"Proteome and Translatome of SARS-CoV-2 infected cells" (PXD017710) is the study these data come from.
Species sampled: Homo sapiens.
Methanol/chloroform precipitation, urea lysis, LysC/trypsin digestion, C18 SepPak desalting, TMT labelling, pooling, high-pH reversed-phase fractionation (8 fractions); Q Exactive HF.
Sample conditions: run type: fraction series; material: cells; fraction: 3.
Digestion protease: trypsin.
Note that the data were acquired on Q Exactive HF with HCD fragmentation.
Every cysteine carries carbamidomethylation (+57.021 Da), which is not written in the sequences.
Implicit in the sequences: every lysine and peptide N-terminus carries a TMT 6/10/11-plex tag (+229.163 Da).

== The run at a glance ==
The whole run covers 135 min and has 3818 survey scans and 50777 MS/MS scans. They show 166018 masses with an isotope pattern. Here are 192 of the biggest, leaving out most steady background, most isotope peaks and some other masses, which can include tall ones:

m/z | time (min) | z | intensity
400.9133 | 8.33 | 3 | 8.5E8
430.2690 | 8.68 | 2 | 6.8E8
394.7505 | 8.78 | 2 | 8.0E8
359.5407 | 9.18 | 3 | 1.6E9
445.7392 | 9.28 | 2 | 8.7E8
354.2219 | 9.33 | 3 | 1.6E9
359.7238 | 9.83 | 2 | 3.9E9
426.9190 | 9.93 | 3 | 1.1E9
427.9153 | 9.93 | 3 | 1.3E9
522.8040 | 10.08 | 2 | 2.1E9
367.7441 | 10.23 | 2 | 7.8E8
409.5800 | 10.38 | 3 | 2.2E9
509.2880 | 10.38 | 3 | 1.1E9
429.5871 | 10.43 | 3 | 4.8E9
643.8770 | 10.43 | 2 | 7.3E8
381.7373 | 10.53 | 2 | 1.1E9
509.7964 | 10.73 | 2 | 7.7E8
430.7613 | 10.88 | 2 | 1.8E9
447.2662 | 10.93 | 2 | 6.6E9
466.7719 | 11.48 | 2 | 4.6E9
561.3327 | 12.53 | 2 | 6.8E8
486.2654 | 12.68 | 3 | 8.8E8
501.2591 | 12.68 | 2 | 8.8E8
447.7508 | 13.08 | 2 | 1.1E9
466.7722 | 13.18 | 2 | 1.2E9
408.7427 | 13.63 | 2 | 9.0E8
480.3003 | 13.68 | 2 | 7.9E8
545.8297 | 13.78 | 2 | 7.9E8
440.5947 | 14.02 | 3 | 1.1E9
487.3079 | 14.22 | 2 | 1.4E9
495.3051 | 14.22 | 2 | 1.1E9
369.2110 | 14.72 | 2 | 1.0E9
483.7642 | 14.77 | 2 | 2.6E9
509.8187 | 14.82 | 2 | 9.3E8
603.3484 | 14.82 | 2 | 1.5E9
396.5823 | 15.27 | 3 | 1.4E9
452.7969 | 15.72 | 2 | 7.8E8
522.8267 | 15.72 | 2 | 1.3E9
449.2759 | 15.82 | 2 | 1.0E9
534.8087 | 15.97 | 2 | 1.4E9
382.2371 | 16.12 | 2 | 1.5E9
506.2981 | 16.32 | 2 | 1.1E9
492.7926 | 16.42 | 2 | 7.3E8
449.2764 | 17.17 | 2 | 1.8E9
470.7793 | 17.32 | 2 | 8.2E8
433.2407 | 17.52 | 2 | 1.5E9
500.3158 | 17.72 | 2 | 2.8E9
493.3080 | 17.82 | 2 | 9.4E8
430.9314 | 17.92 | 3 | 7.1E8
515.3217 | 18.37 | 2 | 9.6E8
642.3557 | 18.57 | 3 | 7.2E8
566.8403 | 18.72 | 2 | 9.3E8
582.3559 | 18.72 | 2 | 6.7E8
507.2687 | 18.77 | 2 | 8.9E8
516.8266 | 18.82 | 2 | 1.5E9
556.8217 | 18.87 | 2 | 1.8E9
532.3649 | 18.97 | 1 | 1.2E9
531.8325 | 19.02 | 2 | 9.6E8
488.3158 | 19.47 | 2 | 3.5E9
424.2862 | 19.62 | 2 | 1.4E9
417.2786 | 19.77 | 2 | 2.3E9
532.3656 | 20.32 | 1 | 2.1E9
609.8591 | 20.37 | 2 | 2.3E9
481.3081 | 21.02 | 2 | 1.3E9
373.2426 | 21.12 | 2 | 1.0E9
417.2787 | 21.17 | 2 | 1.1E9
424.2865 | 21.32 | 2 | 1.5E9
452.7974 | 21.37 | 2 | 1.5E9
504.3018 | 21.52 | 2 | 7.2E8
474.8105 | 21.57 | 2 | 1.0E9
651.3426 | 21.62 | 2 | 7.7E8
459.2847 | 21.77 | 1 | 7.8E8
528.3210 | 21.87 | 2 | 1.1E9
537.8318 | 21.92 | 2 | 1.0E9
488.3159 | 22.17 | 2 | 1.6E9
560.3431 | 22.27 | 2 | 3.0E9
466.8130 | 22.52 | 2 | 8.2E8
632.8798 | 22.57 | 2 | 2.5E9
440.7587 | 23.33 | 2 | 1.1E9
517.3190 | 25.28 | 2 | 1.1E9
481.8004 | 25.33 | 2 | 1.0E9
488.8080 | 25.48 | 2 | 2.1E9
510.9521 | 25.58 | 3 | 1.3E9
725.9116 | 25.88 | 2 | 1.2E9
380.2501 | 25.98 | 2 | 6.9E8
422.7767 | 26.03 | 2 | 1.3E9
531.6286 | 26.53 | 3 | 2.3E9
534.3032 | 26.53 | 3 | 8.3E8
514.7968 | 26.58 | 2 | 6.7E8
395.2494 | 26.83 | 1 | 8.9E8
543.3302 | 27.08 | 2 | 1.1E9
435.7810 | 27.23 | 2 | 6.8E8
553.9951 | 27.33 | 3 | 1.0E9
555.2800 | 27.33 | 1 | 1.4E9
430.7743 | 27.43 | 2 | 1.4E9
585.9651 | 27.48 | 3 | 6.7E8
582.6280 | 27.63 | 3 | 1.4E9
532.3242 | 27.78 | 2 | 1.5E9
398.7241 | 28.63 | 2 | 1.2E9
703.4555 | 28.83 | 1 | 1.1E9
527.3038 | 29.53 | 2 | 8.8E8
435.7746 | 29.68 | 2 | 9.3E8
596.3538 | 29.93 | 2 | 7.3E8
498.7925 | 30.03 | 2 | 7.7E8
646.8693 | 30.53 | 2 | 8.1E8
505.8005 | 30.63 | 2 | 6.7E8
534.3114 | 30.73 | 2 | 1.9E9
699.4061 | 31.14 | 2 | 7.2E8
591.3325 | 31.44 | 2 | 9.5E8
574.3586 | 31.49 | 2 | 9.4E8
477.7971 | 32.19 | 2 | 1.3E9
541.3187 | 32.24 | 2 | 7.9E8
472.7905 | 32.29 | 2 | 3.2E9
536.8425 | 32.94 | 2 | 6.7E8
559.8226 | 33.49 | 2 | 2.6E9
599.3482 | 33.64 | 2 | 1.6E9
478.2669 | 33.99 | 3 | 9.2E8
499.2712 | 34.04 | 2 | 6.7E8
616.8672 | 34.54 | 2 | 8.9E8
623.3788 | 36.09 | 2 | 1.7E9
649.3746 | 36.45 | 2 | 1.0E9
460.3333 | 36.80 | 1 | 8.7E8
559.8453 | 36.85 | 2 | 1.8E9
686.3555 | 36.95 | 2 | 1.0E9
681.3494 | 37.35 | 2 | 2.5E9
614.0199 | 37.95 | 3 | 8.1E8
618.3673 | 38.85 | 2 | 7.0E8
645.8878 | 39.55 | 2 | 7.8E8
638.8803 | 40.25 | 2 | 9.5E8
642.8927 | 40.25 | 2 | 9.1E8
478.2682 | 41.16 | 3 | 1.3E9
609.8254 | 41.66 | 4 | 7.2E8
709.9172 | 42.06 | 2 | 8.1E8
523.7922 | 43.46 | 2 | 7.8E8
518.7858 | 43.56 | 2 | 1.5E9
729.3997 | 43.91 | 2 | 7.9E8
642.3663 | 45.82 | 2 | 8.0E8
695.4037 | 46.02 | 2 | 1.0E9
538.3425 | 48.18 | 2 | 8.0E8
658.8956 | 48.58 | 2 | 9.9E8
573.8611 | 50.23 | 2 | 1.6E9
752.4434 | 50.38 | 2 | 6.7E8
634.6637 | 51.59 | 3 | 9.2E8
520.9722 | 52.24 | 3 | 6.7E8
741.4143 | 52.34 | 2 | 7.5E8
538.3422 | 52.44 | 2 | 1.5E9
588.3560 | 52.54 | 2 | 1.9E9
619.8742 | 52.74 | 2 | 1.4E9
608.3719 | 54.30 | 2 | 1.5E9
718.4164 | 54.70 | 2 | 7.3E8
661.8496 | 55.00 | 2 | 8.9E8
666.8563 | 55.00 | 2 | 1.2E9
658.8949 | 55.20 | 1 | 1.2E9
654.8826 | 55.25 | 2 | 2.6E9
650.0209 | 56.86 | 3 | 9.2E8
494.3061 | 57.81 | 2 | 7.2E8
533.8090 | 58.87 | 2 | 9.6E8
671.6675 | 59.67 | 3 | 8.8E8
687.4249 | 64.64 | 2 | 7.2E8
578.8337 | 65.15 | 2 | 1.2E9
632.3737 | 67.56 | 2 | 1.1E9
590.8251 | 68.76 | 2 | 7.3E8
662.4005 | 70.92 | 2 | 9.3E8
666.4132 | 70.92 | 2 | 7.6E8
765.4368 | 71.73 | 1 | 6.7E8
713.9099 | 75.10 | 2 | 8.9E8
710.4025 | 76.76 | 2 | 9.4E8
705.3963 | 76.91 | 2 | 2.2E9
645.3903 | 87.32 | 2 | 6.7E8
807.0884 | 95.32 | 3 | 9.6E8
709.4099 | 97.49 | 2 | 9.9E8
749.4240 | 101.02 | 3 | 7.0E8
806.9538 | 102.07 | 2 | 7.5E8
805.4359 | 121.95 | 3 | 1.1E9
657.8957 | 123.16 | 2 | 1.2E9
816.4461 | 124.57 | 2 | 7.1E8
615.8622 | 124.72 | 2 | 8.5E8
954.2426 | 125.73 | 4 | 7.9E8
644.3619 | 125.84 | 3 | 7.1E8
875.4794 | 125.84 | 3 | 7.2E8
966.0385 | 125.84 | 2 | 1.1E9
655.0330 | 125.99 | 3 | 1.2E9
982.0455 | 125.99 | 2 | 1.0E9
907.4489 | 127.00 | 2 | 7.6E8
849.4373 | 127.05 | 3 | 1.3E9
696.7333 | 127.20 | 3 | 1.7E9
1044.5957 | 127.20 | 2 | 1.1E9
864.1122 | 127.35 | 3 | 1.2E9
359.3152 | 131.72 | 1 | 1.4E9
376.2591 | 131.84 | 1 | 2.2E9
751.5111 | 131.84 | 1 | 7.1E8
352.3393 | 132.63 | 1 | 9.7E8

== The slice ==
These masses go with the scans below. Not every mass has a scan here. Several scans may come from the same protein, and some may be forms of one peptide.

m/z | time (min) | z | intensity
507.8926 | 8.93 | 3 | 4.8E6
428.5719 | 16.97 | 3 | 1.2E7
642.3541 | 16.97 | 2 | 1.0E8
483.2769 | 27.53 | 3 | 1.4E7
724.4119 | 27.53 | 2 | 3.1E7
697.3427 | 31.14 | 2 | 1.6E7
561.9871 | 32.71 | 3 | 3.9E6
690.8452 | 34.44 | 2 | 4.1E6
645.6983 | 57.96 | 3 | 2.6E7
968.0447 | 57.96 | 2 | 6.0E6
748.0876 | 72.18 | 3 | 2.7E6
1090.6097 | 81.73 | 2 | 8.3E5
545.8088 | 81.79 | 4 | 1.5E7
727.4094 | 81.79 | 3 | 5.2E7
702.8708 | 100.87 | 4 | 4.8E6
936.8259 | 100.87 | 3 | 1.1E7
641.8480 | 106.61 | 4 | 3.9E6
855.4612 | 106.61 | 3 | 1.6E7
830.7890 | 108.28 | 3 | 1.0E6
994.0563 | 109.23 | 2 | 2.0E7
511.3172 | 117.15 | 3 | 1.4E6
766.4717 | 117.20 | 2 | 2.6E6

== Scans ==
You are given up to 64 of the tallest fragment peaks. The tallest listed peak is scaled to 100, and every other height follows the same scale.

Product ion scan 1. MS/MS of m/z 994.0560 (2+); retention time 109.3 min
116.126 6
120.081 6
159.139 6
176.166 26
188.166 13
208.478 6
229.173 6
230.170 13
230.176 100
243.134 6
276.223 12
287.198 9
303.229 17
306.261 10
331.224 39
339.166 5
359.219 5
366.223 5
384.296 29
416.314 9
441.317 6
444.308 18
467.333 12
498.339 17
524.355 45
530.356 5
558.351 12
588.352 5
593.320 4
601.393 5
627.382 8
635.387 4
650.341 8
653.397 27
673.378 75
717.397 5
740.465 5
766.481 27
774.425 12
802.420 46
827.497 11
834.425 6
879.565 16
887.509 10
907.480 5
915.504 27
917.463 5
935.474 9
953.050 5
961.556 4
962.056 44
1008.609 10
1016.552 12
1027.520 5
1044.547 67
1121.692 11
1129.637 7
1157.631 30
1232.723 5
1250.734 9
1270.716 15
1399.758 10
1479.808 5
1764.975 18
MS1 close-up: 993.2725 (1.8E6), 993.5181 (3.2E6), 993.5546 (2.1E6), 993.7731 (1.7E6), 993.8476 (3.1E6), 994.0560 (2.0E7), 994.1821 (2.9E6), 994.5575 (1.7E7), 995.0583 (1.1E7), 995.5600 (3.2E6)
Peak assignments: nothing assigned
Matches: unassigned

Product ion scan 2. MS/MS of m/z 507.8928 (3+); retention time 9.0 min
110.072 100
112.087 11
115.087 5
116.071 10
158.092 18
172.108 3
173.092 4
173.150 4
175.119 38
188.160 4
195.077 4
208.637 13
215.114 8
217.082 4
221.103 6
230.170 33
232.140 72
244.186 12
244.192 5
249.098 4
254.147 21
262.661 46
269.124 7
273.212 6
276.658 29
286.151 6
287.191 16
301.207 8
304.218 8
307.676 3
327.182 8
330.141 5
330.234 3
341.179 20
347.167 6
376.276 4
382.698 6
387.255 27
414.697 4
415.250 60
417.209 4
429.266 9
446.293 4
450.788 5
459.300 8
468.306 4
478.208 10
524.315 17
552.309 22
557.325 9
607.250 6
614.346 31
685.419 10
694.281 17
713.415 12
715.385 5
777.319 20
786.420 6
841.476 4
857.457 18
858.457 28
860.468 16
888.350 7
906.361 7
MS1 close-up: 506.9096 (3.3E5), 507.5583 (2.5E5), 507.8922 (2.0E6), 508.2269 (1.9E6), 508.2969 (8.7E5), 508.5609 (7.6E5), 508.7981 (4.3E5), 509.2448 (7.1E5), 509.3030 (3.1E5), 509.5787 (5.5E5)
Peak assignments: 175.119 y1, 232.140 y2, 347.167 y3, 478.208 y4, 607.250 y5, 694.281 y6, 287.191 b1, 415.250 b2, 552.309 b3, 276.658 b3^2+, 341.179 b4^2+, 414.697 b5^2+, 158.092 y1-NH3, 215.114 y2-NH3, 330.141 y3-NH3, 777.319 y7-CH4SO, 906.361 y8-CH4SO, 387.255 a2, 524.315 a3, 217.082 internal SE, 110.072 Imm-H, 112.087 Imm-R-NH3, 230.170 cleaved tag
Matches:
1. GQHEM[+15.9949]SEMDGR [very high]

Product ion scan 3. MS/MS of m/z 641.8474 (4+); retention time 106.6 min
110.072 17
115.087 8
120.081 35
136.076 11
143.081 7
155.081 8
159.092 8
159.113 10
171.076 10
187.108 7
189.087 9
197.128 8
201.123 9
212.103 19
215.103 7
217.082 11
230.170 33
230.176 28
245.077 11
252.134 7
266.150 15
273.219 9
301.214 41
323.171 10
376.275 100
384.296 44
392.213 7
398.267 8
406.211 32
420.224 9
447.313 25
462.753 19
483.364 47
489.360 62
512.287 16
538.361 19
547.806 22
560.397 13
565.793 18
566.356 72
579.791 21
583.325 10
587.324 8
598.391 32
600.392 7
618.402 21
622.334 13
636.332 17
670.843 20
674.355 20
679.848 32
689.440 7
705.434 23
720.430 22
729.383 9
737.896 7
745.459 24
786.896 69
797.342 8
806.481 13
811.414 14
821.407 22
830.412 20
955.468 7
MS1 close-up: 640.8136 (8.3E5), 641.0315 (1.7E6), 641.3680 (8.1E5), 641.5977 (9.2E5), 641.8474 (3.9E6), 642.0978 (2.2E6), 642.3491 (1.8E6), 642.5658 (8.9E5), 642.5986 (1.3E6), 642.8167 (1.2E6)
Peak assignments: 376.275 y1, 489.360 y2, 618.402 y3, 705.434 y4, 806.481 y5, 587.324 b3, 579.791 b7^2+, 636.332 b8^2+, 679.848 b9^2+, 729.383 b10^2+, 786.896 b11^2+, 830.412 b12^2+, 600.392 y3-H2O, 955.468 b6-NH3, 670.843 b9-H2O^2+, 821.407 b12-H2O^2+, 159.092 Imm-W, 230.170 cleaved tag
Matches:
1. LEDRDNWISVDSVTSEIK [very high]

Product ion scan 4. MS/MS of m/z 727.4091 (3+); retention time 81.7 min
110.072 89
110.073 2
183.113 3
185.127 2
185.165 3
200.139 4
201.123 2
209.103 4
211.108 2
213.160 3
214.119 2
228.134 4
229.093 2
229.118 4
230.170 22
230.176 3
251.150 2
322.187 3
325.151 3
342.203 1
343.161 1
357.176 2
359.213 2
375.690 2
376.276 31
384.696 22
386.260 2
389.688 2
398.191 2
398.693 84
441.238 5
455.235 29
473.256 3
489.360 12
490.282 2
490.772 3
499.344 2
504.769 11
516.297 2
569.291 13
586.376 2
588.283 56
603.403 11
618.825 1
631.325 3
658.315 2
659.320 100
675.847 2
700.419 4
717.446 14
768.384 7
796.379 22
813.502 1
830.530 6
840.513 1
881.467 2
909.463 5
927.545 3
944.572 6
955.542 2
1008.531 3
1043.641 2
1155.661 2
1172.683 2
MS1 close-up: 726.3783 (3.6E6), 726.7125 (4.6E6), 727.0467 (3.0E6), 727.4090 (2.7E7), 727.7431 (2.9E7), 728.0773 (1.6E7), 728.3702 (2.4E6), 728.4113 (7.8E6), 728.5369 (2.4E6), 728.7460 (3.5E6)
Peak assignments: 376.276 y1, 489.360 y2, 603.403 y3, 717.446 y4, 830.530 y5, 944.572 y6, 1043.641 y7, 1172.683 y8, 359.213 b1, 473.256 b2, 588.283 b3, 659.320 b4, 796.379 b5, 398.693 b5^2+, 909.463 b6, 455.235 b6^2+, 1008.531 b7, 504.769 b7^2+, 569.291 b8^2+, 618.825 b9^2+, 675.847 b10^2+, 586.376 y3-NH3, 700.419 y4-NH3, 813.502 y5-NH3, 927.545 y6-NH3, 1155.661 y8-NH3, 389.688 b5-H2O^2+, 631.325 a4, 768.384 a5, 881.467 a6, 185.165 internal LV-CO, 200.139 internal NL-CO, 201.123 internal VE-CO, 209.103 internal AH, 211.108 internal VE-H2O, 213.160 internal LV, 214.119 internal VN, 228.134 internal NL, 229.093 internal NN, 229.118 internal VE, 251.150 internal HL, 322.187 internal AHL, 325.151 internal EVN-H2O, 342.203 internal LVE, 343.161 internal EVN, 110.072 Imm-H, 230.170 cleaved tag
Matches:
1. ENDAHLVEVNLNNIK [very high]

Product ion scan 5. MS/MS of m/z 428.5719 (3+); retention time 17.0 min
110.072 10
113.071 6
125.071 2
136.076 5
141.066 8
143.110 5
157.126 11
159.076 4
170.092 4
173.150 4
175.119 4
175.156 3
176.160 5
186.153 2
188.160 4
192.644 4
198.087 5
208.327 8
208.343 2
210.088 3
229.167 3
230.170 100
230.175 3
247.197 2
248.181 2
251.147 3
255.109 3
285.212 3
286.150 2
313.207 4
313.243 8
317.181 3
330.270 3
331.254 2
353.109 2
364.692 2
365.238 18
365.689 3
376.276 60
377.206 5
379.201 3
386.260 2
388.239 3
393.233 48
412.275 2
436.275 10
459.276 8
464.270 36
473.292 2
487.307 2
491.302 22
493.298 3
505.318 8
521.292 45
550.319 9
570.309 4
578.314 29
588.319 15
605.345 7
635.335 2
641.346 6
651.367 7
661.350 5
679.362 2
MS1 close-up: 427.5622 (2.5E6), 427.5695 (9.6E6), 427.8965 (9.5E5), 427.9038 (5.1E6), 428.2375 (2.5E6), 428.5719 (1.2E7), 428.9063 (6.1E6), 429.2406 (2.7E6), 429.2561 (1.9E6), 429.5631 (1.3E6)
Peak assignments: 376.276 y1, 491.302 y2, 605.345 y3, 393.233 b1, 464.270 b2, 521.292 b3, 578.314 b4, 679.362 b5, 473.292 y2-H2O, 588.319 y3-NH3, 661.350 b5-H2O, 365.238 a1, 436.275 a2, 493.298 a3, 550.319 a4, 651.367 a5, 141.066 internal GT-H2O, 159.076 internal GT, 136.076 Imm-Y, 230.170 cleaved tag
Matches:
1. YAGGTNDK [very high]

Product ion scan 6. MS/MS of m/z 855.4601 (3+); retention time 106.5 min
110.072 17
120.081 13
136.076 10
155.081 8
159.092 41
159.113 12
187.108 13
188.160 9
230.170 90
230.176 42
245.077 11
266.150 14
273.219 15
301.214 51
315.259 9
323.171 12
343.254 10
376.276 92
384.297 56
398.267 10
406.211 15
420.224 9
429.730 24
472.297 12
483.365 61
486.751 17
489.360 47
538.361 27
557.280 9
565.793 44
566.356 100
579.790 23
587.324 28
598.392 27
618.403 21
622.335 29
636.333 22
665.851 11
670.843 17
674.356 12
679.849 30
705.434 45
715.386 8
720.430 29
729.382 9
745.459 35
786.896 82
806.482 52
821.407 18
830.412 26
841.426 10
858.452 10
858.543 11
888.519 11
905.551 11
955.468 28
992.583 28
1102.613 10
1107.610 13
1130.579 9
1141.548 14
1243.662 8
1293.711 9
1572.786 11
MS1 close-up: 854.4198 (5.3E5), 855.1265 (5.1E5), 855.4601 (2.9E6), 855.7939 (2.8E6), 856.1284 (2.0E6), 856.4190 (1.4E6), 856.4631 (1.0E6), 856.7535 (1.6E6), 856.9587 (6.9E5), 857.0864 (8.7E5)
The same neutral mass as scan 3, in a different charge state and at about the same time. The peaks in common include scan 3's b10^2+, b11^2+, b12^2+, y1, y2, y3, y4 and y5.
Peak assignments: 376.276 y1, 489.360 y2, 618.403 y3, 705.434 y4, 806.482 y5, 905.551 y6, 992.583 y7, 1107.610 y8, 1293.711 y10, 343.254 b1, 472.297 b2, 587.324 b3, 858.452 b5, 429.730 b5^2+, 486.751 b6^2+, 579.790 b7^2+, 636.333 b8^2+, 679.849 b9^2+, 729.382 b10^2+, 1572.786 b11, 786.896 b11^2+, 830.412 b12^2+, 888.519 y6-NH3, 841.426 b5-NH3, 955.468 b6-NH3, 1141.548 b7-NH3, 670.843 b9-H2O^2+, 821.407 b12-H2O^2+, 315.259 a1, 159.113 internal SV-CO, 187.108 internal SV, 245.077 internal ED, 159.092 Imm-W, 230.170 cleaved tag
Matches:
1. LEDRDNWISVDSVTSEIK [very high]

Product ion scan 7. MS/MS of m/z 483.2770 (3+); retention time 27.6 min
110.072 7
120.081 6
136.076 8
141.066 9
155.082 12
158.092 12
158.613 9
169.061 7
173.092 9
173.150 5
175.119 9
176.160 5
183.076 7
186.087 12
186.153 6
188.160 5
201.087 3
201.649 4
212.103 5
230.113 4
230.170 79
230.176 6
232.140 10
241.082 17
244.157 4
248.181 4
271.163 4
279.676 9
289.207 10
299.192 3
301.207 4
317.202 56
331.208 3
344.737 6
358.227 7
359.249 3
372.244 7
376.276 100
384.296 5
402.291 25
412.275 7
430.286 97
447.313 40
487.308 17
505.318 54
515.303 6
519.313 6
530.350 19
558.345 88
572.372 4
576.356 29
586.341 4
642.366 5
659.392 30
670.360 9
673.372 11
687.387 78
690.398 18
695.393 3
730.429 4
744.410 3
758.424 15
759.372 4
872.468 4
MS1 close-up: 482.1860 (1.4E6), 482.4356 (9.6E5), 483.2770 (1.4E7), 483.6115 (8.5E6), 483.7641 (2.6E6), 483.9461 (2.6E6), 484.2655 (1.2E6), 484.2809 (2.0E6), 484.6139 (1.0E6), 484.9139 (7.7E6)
Peak assignments: 376.276 y1, 505.318 y2, 576.356 y3, 690.398 y4, 317.202 b1, 430.286 b2, 558.345 b3, 687.387 b4, 758.424 b5, 872.468 b6, 359.249 y1-NH3, 487.308 y2-H2O, 244.157 y2-H2O^2+, 279.676 y3-H2O^2+, 673.372 y4-NH3, 744.410 y5-NH3, 412.275 b2-H2O, 670.360 b4-NH3, 289.207 a1, 402.291 a2, 530.350 a3, 659.392 a4, 730.429 a5, 158.092 internal AN-CO, 173.092 internal EA-CO, 183.076 internal EA-H2O, 186.087 internal AN, 201.087 internal EA, 230.170 cleaved tag
Matches:
1. SLQEANAEK [very high]

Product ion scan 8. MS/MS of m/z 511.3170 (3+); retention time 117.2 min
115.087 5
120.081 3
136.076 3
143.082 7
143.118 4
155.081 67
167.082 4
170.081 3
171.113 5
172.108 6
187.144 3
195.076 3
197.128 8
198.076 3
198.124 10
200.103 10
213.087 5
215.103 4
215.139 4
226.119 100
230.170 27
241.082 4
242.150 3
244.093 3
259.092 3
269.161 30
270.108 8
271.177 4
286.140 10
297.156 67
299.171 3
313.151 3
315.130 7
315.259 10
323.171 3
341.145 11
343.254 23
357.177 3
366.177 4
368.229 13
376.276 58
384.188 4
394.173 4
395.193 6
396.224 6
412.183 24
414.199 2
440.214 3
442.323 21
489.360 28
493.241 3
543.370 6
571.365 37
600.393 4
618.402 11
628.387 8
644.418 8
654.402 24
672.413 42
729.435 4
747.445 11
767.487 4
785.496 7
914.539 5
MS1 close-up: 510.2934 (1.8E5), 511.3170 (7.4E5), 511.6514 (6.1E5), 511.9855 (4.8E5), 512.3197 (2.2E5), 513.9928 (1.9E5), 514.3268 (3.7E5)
Peak assignments: 376.276 y1, 489.360 y2, 618.402 y3, 747.445 y4, 343.254 b1, 442.323 b2, 571.365 b3, 672.413 b4, 785.496 b5, 914.539 b6, 600.393 y3-H2O, 729.435 y4-H2O, 654.402 b4-H2O, 767.487 b5-H2O, 315.259 a1, 543.370 a3, 644.418 a4, 230.170 cleaved tag
Matches:
1. IVETIEELK [very high]

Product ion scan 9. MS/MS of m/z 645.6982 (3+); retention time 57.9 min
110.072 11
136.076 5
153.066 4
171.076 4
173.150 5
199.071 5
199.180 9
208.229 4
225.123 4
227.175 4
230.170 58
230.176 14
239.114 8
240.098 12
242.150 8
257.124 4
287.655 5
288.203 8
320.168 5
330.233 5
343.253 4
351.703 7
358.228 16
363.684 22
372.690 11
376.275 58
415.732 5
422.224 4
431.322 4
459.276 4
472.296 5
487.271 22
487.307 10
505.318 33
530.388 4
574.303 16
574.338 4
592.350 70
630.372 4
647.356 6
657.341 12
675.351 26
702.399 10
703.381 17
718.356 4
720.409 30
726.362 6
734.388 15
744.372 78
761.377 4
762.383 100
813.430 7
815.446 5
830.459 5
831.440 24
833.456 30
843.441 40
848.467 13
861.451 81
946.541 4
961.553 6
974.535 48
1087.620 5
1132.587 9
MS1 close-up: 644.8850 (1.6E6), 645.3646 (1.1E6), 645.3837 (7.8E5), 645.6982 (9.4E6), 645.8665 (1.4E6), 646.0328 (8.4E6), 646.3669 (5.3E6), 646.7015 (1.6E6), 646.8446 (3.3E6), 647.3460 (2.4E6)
Peak assignments: 376.275 y1, 505.318 y2, 592.350 y3, 720.409 y4, 848.467 y5, 961.553 y6, 358.228 b1, 487.271 b2, 574.303 b3, 675.351 b4, 762.383 b5, 861.451 b6, 974.535 b7, 1087.620 b8, 487.307 y2-H2O, 574.338 y3-H2O, 702.399 y4-H2O, 703.381 y4-NH3, 351.703 y4-H2O^2+, 830.459 y5-H2O, 831.440 y5-NH3, 415.732 y5-H2O^2+, 657.341 b4-H2O, 744.372 b5-H2O, 843.441 b6-H2O, 330.233 a1, 459.276 a2, 647.356 a4, 734.388 a5, 833.456 a6, 946.541 a7, 199.180 internal LL-CO, 227.175 internal LL, 242.150 internal LQ, 257.124 internal QQ, 230.170 cleaved tag
Matches:
1. QESTSVLLQQSEK [very high]

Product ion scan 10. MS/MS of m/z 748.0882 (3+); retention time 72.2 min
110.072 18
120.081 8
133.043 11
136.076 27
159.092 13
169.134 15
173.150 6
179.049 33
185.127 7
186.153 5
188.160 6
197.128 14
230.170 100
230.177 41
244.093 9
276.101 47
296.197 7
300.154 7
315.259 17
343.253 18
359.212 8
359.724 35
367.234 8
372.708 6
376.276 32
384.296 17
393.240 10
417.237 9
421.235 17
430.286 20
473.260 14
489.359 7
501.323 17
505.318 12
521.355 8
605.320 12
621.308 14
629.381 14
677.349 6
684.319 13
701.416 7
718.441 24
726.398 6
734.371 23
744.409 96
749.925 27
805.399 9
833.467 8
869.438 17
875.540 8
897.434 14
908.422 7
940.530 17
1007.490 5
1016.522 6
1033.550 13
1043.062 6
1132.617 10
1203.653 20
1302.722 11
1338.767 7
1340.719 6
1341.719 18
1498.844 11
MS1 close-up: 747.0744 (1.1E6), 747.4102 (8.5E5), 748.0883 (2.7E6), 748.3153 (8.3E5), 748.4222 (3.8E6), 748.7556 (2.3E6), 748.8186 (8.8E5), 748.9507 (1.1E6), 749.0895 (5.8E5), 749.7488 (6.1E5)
Peak assignments: 376.276 y1, 505.318 y2, 718.441 y4, 359.724 y4^2+, 833.467 y5, 417.237 y5^2+, 1033.550 y7, 1132.617 y8, 1203.653 y9, 1302.722 y10, 1498.844 y12, 749.925 y12^2+, 343.253 b1, 430.286 b2, 501.323 b3, 629.381 b4, 744.409 b5, 940.530 b7, 701.416 y4-NH3, 1016.522 y7-NH3, 726.398 b5-H2O, 315.259 a1, 169.134 internal PV-CO, 197.128 internal PV, 244.093 internal QD, 296.197 internal PVV, 300.154 internal VAE, 367.234 internal PVVA, 230.170 cleaved tag
Matches:
1. LSAQDPVVAVAEDGREK [very high]

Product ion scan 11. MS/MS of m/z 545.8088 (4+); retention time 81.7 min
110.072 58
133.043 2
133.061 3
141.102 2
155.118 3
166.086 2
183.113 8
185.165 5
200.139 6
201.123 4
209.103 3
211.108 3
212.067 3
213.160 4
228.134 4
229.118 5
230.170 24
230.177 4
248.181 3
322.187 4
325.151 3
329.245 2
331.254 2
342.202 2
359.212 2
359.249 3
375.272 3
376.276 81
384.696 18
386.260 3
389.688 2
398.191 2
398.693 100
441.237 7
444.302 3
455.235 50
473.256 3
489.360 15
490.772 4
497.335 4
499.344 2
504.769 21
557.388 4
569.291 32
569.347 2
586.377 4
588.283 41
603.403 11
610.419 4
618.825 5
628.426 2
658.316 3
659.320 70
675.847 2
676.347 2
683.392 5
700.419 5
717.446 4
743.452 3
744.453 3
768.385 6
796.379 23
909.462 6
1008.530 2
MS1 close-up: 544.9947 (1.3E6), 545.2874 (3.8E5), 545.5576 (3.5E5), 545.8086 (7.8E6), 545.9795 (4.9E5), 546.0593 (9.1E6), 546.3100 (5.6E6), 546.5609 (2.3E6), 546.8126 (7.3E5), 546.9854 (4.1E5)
The same neutral mass as scan 4, in a different charge state and at about the same time. Recurring here: that scan's b7^2+, b8^2+, b9^2+, b10^2+, y1, y2, y3 and y4.
Peak assignments: 376.276 y1, 489.360 y2, 603.403 y3, 717.446 y4, 359.212 b1, 473.256 b2, 588.283 b3, 659.320 b4, 796.379 b5, 398.693 b5^2+, 909.462 b6, 455.235 b6^2+, 1008.530 b7, 504.769 b7^2+, 569.291 b8^2+, 618.825 b9^2+, 675.847 b10^2+, 359.249 y1-NH3, 586.377 y3-NH3, 700.419 y4-NH3, 389.688 b5-H2O^2+, 768.385 a5, 185.165 internal LV-CO, 200.139 internal NL-CO, 201.123 internal VE-CO, 209.103 internal AH, 211.108 internal VE-H2O, 213.160 internal LV, 228.134 internal NL, 229.118 internal VE, 322.187 internal AHL, 342.202 internal LVE, 110.072 Imm-H, 230.170 cleaved tag, 676.347 b10^2+ iso1
Matches:
1. ENDAHLVEVNLNNIK [very high]

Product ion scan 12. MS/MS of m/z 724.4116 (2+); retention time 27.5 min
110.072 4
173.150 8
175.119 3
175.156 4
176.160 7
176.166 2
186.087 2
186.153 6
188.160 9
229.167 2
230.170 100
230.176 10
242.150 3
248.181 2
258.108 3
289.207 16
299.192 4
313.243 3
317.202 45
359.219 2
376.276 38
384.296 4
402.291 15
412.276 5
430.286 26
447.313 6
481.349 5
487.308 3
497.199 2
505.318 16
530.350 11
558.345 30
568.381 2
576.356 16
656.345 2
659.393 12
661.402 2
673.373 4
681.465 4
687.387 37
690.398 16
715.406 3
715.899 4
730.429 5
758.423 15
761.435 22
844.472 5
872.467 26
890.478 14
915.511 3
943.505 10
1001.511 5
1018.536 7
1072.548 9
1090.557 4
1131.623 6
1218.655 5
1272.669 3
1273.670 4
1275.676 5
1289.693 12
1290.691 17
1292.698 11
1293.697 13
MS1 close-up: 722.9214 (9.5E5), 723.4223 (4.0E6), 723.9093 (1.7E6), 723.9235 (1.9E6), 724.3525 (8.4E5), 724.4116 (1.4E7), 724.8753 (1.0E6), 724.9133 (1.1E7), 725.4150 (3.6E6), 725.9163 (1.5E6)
The same neutral mass as scan 7, at another charge and at about the same time. Recurring here: scan 7's b3, b4, b5, b6, y1, y2, y3 and y4.
Peak assignments: 376.276 y1, 505.318 y2, 576.356 y3, 690.398 y4, 761.435 y5, 890.478 y6, 1018.536 y7, 1131.623 y8, 317.202 b1, 430.286 b2, 558.345 b3, 687.387 b4, 758.423 b5, 872.467 b6, 943.505 b7, 1072.548 b8, 487.308 y2-H2O, 673.373 y4-NH3, 1001.511 y7-NH3, 412.276 b2-H2O, 289.207 a1, 402.291 a2, 530.350 a3, 659.393 a4, 730.429 a5, 844.472 a6, 915.511 a7, 715.406 parent-H2O^2+, 715.899 parent-NH3^2+, 186.087 internal AN, 242.150 internal LQ, 258.108 internal QE, 230.170 cleaved tag
Matches:
1. SLQEANAEK [very high]

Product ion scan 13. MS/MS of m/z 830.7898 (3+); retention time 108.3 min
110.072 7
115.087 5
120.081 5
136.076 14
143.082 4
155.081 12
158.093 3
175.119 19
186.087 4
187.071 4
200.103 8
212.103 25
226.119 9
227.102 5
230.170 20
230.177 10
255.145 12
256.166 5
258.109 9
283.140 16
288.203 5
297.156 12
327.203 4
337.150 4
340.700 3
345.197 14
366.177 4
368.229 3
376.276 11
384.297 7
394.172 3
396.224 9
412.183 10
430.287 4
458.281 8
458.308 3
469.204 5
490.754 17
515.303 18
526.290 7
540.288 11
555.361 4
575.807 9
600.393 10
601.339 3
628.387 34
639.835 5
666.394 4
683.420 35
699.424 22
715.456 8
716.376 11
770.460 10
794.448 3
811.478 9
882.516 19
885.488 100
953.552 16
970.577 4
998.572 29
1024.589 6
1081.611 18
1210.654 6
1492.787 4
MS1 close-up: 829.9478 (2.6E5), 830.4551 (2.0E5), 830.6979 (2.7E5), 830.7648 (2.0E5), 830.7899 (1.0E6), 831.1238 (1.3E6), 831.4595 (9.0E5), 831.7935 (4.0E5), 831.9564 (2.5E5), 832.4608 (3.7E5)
Peak assignments: 175.119 y1, 288.203 y2, 458.308 y4, 683.420 y6, 811.478 y7, 882.516 y8, 953.552 y9, 1024.589 y10, 1081.611 y11, 1210.654 y12, 1492.787 y16, 345.197 b1, 458.281 b2, 515.303 b3, 628.387 b4, 699.424 b5, 770.460 b6, 885.488 b7, 998.572 b8, 158.093 y1-NH3, 666.394 y6-NH3, 794.448 y7-NH3, 430.287 a2, 600.393 a4, 970.577 a8, 115.087 internal AA-CO, 143.082 internal AA, 155.081 internal PG, 186.087 internal GGA, 187.071 internal AD, 200.103 internal AQ, 212.103 internal PGG, 226.119 internal QP, 256.166 internal LAA, 258.109 internal AAD, 283.140 internal PGGA, 297.156 internal AQP, 396.224 internal PQAV, 412.183 internal PGGAE, 469.204 internal PGGAEG, 230.170 cleaved tag
Matches:
1. DLGLAADLPGGAEGAAAQPQAVLR [very high]

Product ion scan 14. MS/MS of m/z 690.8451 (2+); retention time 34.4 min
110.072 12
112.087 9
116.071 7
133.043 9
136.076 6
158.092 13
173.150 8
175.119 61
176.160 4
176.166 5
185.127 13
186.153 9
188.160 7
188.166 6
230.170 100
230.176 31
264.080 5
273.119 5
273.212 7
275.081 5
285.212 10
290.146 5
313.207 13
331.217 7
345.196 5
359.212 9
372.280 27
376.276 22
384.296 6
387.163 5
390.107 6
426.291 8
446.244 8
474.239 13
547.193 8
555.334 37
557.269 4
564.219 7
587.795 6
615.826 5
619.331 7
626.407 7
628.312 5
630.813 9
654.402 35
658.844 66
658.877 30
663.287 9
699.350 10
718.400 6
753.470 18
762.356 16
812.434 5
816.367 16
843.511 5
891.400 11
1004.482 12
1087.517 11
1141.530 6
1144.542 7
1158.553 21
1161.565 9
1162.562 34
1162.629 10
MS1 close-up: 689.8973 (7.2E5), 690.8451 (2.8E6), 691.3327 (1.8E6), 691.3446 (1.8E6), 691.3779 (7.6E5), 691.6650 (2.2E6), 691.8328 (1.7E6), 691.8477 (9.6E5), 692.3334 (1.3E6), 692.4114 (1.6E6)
Peak assignments: 175.119 y1, 290.146 y2, 564.219 y4, 663.287 y5, 762.356 y6, 891.400 y7, 1004.482 y8, 619.331 b3, 718.400 b4, 158.092 y1-NH3, 273.119 y2-NH3, 387.163 y3-NH3, 547.193 y4-NH3, 426.291 b2-CH4SO, 555.334 b3-CH4SO, 654.402 b4-CH4SO, 753.470 b5-CH4SO, 658.844 parent-CH4SO^2+, 112.087 Imm-R-NH3, 133.043 Imm-C(cam), 230.170 cleaved tag
Matches:
1. M[+15.9949]IEVVCNDR [very high]

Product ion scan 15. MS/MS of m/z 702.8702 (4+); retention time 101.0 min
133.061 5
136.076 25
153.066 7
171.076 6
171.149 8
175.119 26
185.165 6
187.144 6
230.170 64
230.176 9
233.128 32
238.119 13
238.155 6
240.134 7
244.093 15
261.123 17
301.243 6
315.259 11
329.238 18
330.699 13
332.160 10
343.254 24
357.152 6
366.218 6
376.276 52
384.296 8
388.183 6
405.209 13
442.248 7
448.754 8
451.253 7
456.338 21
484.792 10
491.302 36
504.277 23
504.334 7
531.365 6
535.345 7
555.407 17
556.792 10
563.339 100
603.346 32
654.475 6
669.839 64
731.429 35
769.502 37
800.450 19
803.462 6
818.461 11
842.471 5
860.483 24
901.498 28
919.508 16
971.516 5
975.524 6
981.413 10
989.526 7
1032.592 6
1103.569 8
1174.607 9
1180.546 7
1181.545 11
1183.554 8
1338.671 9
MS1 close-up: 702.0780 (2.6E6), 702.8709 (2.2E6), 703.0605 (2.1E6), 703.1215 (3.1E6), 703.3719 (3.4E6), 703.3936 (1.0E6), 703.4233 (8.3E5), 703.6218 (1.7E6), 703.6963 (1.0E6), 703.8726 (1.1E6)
Peak assignments: 175.119 y1, 405.209 y3, 504.277 y4, 603.346 y5, 803.462 y7, 860.483 y8, 989.526 y9, 1103.569 y10, 1174.607 y11, 329.238 b1, 563.339 b3, 731.429 b5, 818.461 b6, 919.508 b7, 1032.592 b8, 388.183 y3-NH3, 842.471 y8-H2O, 971.516 y9-H2O, 800.450 b6-H2O, 901.498 b7-H2O, 301.243 a1, 535.345 a3, 233.128 internal PY-CO, 240.134 internal APA, 244.093 internal DQ, 261.123 internal PY, 332.160 internal YAP, 136.076 Imm-Y, 230.170 cleaved tag
Matches:
1. VYAPASTLVDQPYANEGTVVVTER [very high]

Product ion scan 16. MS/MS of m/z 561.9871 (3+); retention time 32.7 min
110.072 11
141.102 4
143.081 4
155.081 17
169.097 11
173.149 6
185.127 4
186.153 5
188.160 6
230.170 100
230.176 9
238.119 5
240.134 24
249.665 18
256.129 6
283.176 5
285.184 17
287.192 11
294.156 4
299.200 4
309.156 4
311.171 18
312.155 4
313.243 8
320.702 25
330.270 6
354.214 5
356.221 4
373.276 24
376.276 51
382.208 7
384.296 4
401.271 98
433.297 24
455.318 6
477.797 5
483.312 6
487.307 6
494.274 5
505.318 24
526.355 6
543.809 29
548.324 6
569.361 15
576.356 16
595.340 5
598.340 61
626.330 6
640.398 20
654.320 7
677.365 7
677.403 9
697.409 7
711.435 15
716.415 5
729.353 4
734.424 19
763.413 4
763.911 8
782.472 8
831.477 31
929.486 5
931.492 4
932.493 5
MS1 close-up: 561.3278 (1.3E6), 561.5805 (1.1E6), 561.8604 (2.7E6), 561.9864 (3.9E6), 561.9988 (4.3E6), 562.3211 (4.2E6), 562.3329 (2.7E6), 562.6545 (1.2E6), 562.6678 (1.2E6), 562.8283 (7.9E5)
Peak assignments: 376.276 y1, 433.297 y2, 548.324 y3, 677.365 y4, 494.274 y7^2+, 543.809 y8^2+, 287.192 b1, 483.312 b3, 598.340 b4, 697.409 b5, 626.330 b10^2+, 455.318 a3, 312.155 internal PVD, 230.170 cleaved tag
Matches:
1. GPVDVPGREDGK [very high]

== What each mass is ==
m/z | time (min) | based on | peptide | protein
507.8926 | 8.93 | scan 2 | GQHEM[+15.9949]SEMDGR | DSG2
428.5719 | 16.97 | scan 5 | YAGGTNDK | HEBP1
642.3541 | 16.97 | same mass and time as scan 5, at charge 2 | YAGGTNDK | HEBP1
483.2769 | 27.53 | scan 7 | SLQEANAEK | DSG2
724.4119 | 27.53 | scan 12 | SLQEANAEK | DSG2
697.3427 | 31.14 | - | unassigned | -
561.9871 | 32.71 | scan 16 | GPVDVPGREDGK | SLC38A10
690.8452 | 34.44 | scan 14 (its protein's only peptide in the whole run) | M[+15.9949]IEVVCNDR | UBL5 (rests on one peptide)
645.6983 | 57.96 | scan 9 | QESTSVLLQQSEK | DSG2
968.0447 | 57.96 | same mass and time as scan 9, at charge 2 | QESTSVLLQQSEK | DSG2
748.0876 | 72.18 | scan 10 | LSAQDPVVAVAEDGREK | SLC38A10
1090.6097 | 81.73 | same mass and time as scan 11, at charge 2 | ENDAHLVEVNLNNIK | TMOD3
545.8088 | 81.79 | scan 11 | ENDAHLVEVNLNNIK | TMOD3
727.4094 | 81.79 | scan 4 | ENDAHLVEVNLNNIK | TMOD3
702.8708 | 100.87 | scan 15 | VYAPASTLVDQPYANEGTVVVTER | DSG2
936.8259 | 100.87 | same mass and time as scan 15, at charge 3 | VYAPASTLVDQPYANEGTVVVTER | DSG2
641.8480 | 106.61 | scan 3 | LEDRDNWISVDSVTSEIK | DSG2
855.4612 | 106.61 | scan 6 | LEDRDNWISVDSVTSEIK | DSG2
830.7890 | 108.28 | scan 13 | DLGLAADLPGGAEGAAAQPQAVLR | SLC38A10
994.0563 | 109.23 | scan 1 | unassigned | -
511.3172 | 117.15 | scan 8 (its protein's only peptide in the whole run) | IVETIEELK | ZMYM3 (rests on one peptide)
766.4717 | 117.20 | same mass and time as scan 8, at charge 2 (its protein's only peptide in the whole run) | IVETIEELK | ZMYM3 (rests on one peptide)

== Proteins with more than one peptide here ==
- Scans 2, 3, 6, 7, 9, 12 and 15: 5 peptides of Desmoglein-2 (DSG2, Q14126). These scans cover residues 431-448, 549-561, 707-717, 893-901 and 967-990 of its 1118 residues.
- Scans 10, 13 and 16: 3 peptides of Solute carrier family 38 member 10 (SLC38A10, Q9HBR0). These scans cover residues 428-444, 461-472 and 934-957 of its 1119 residues.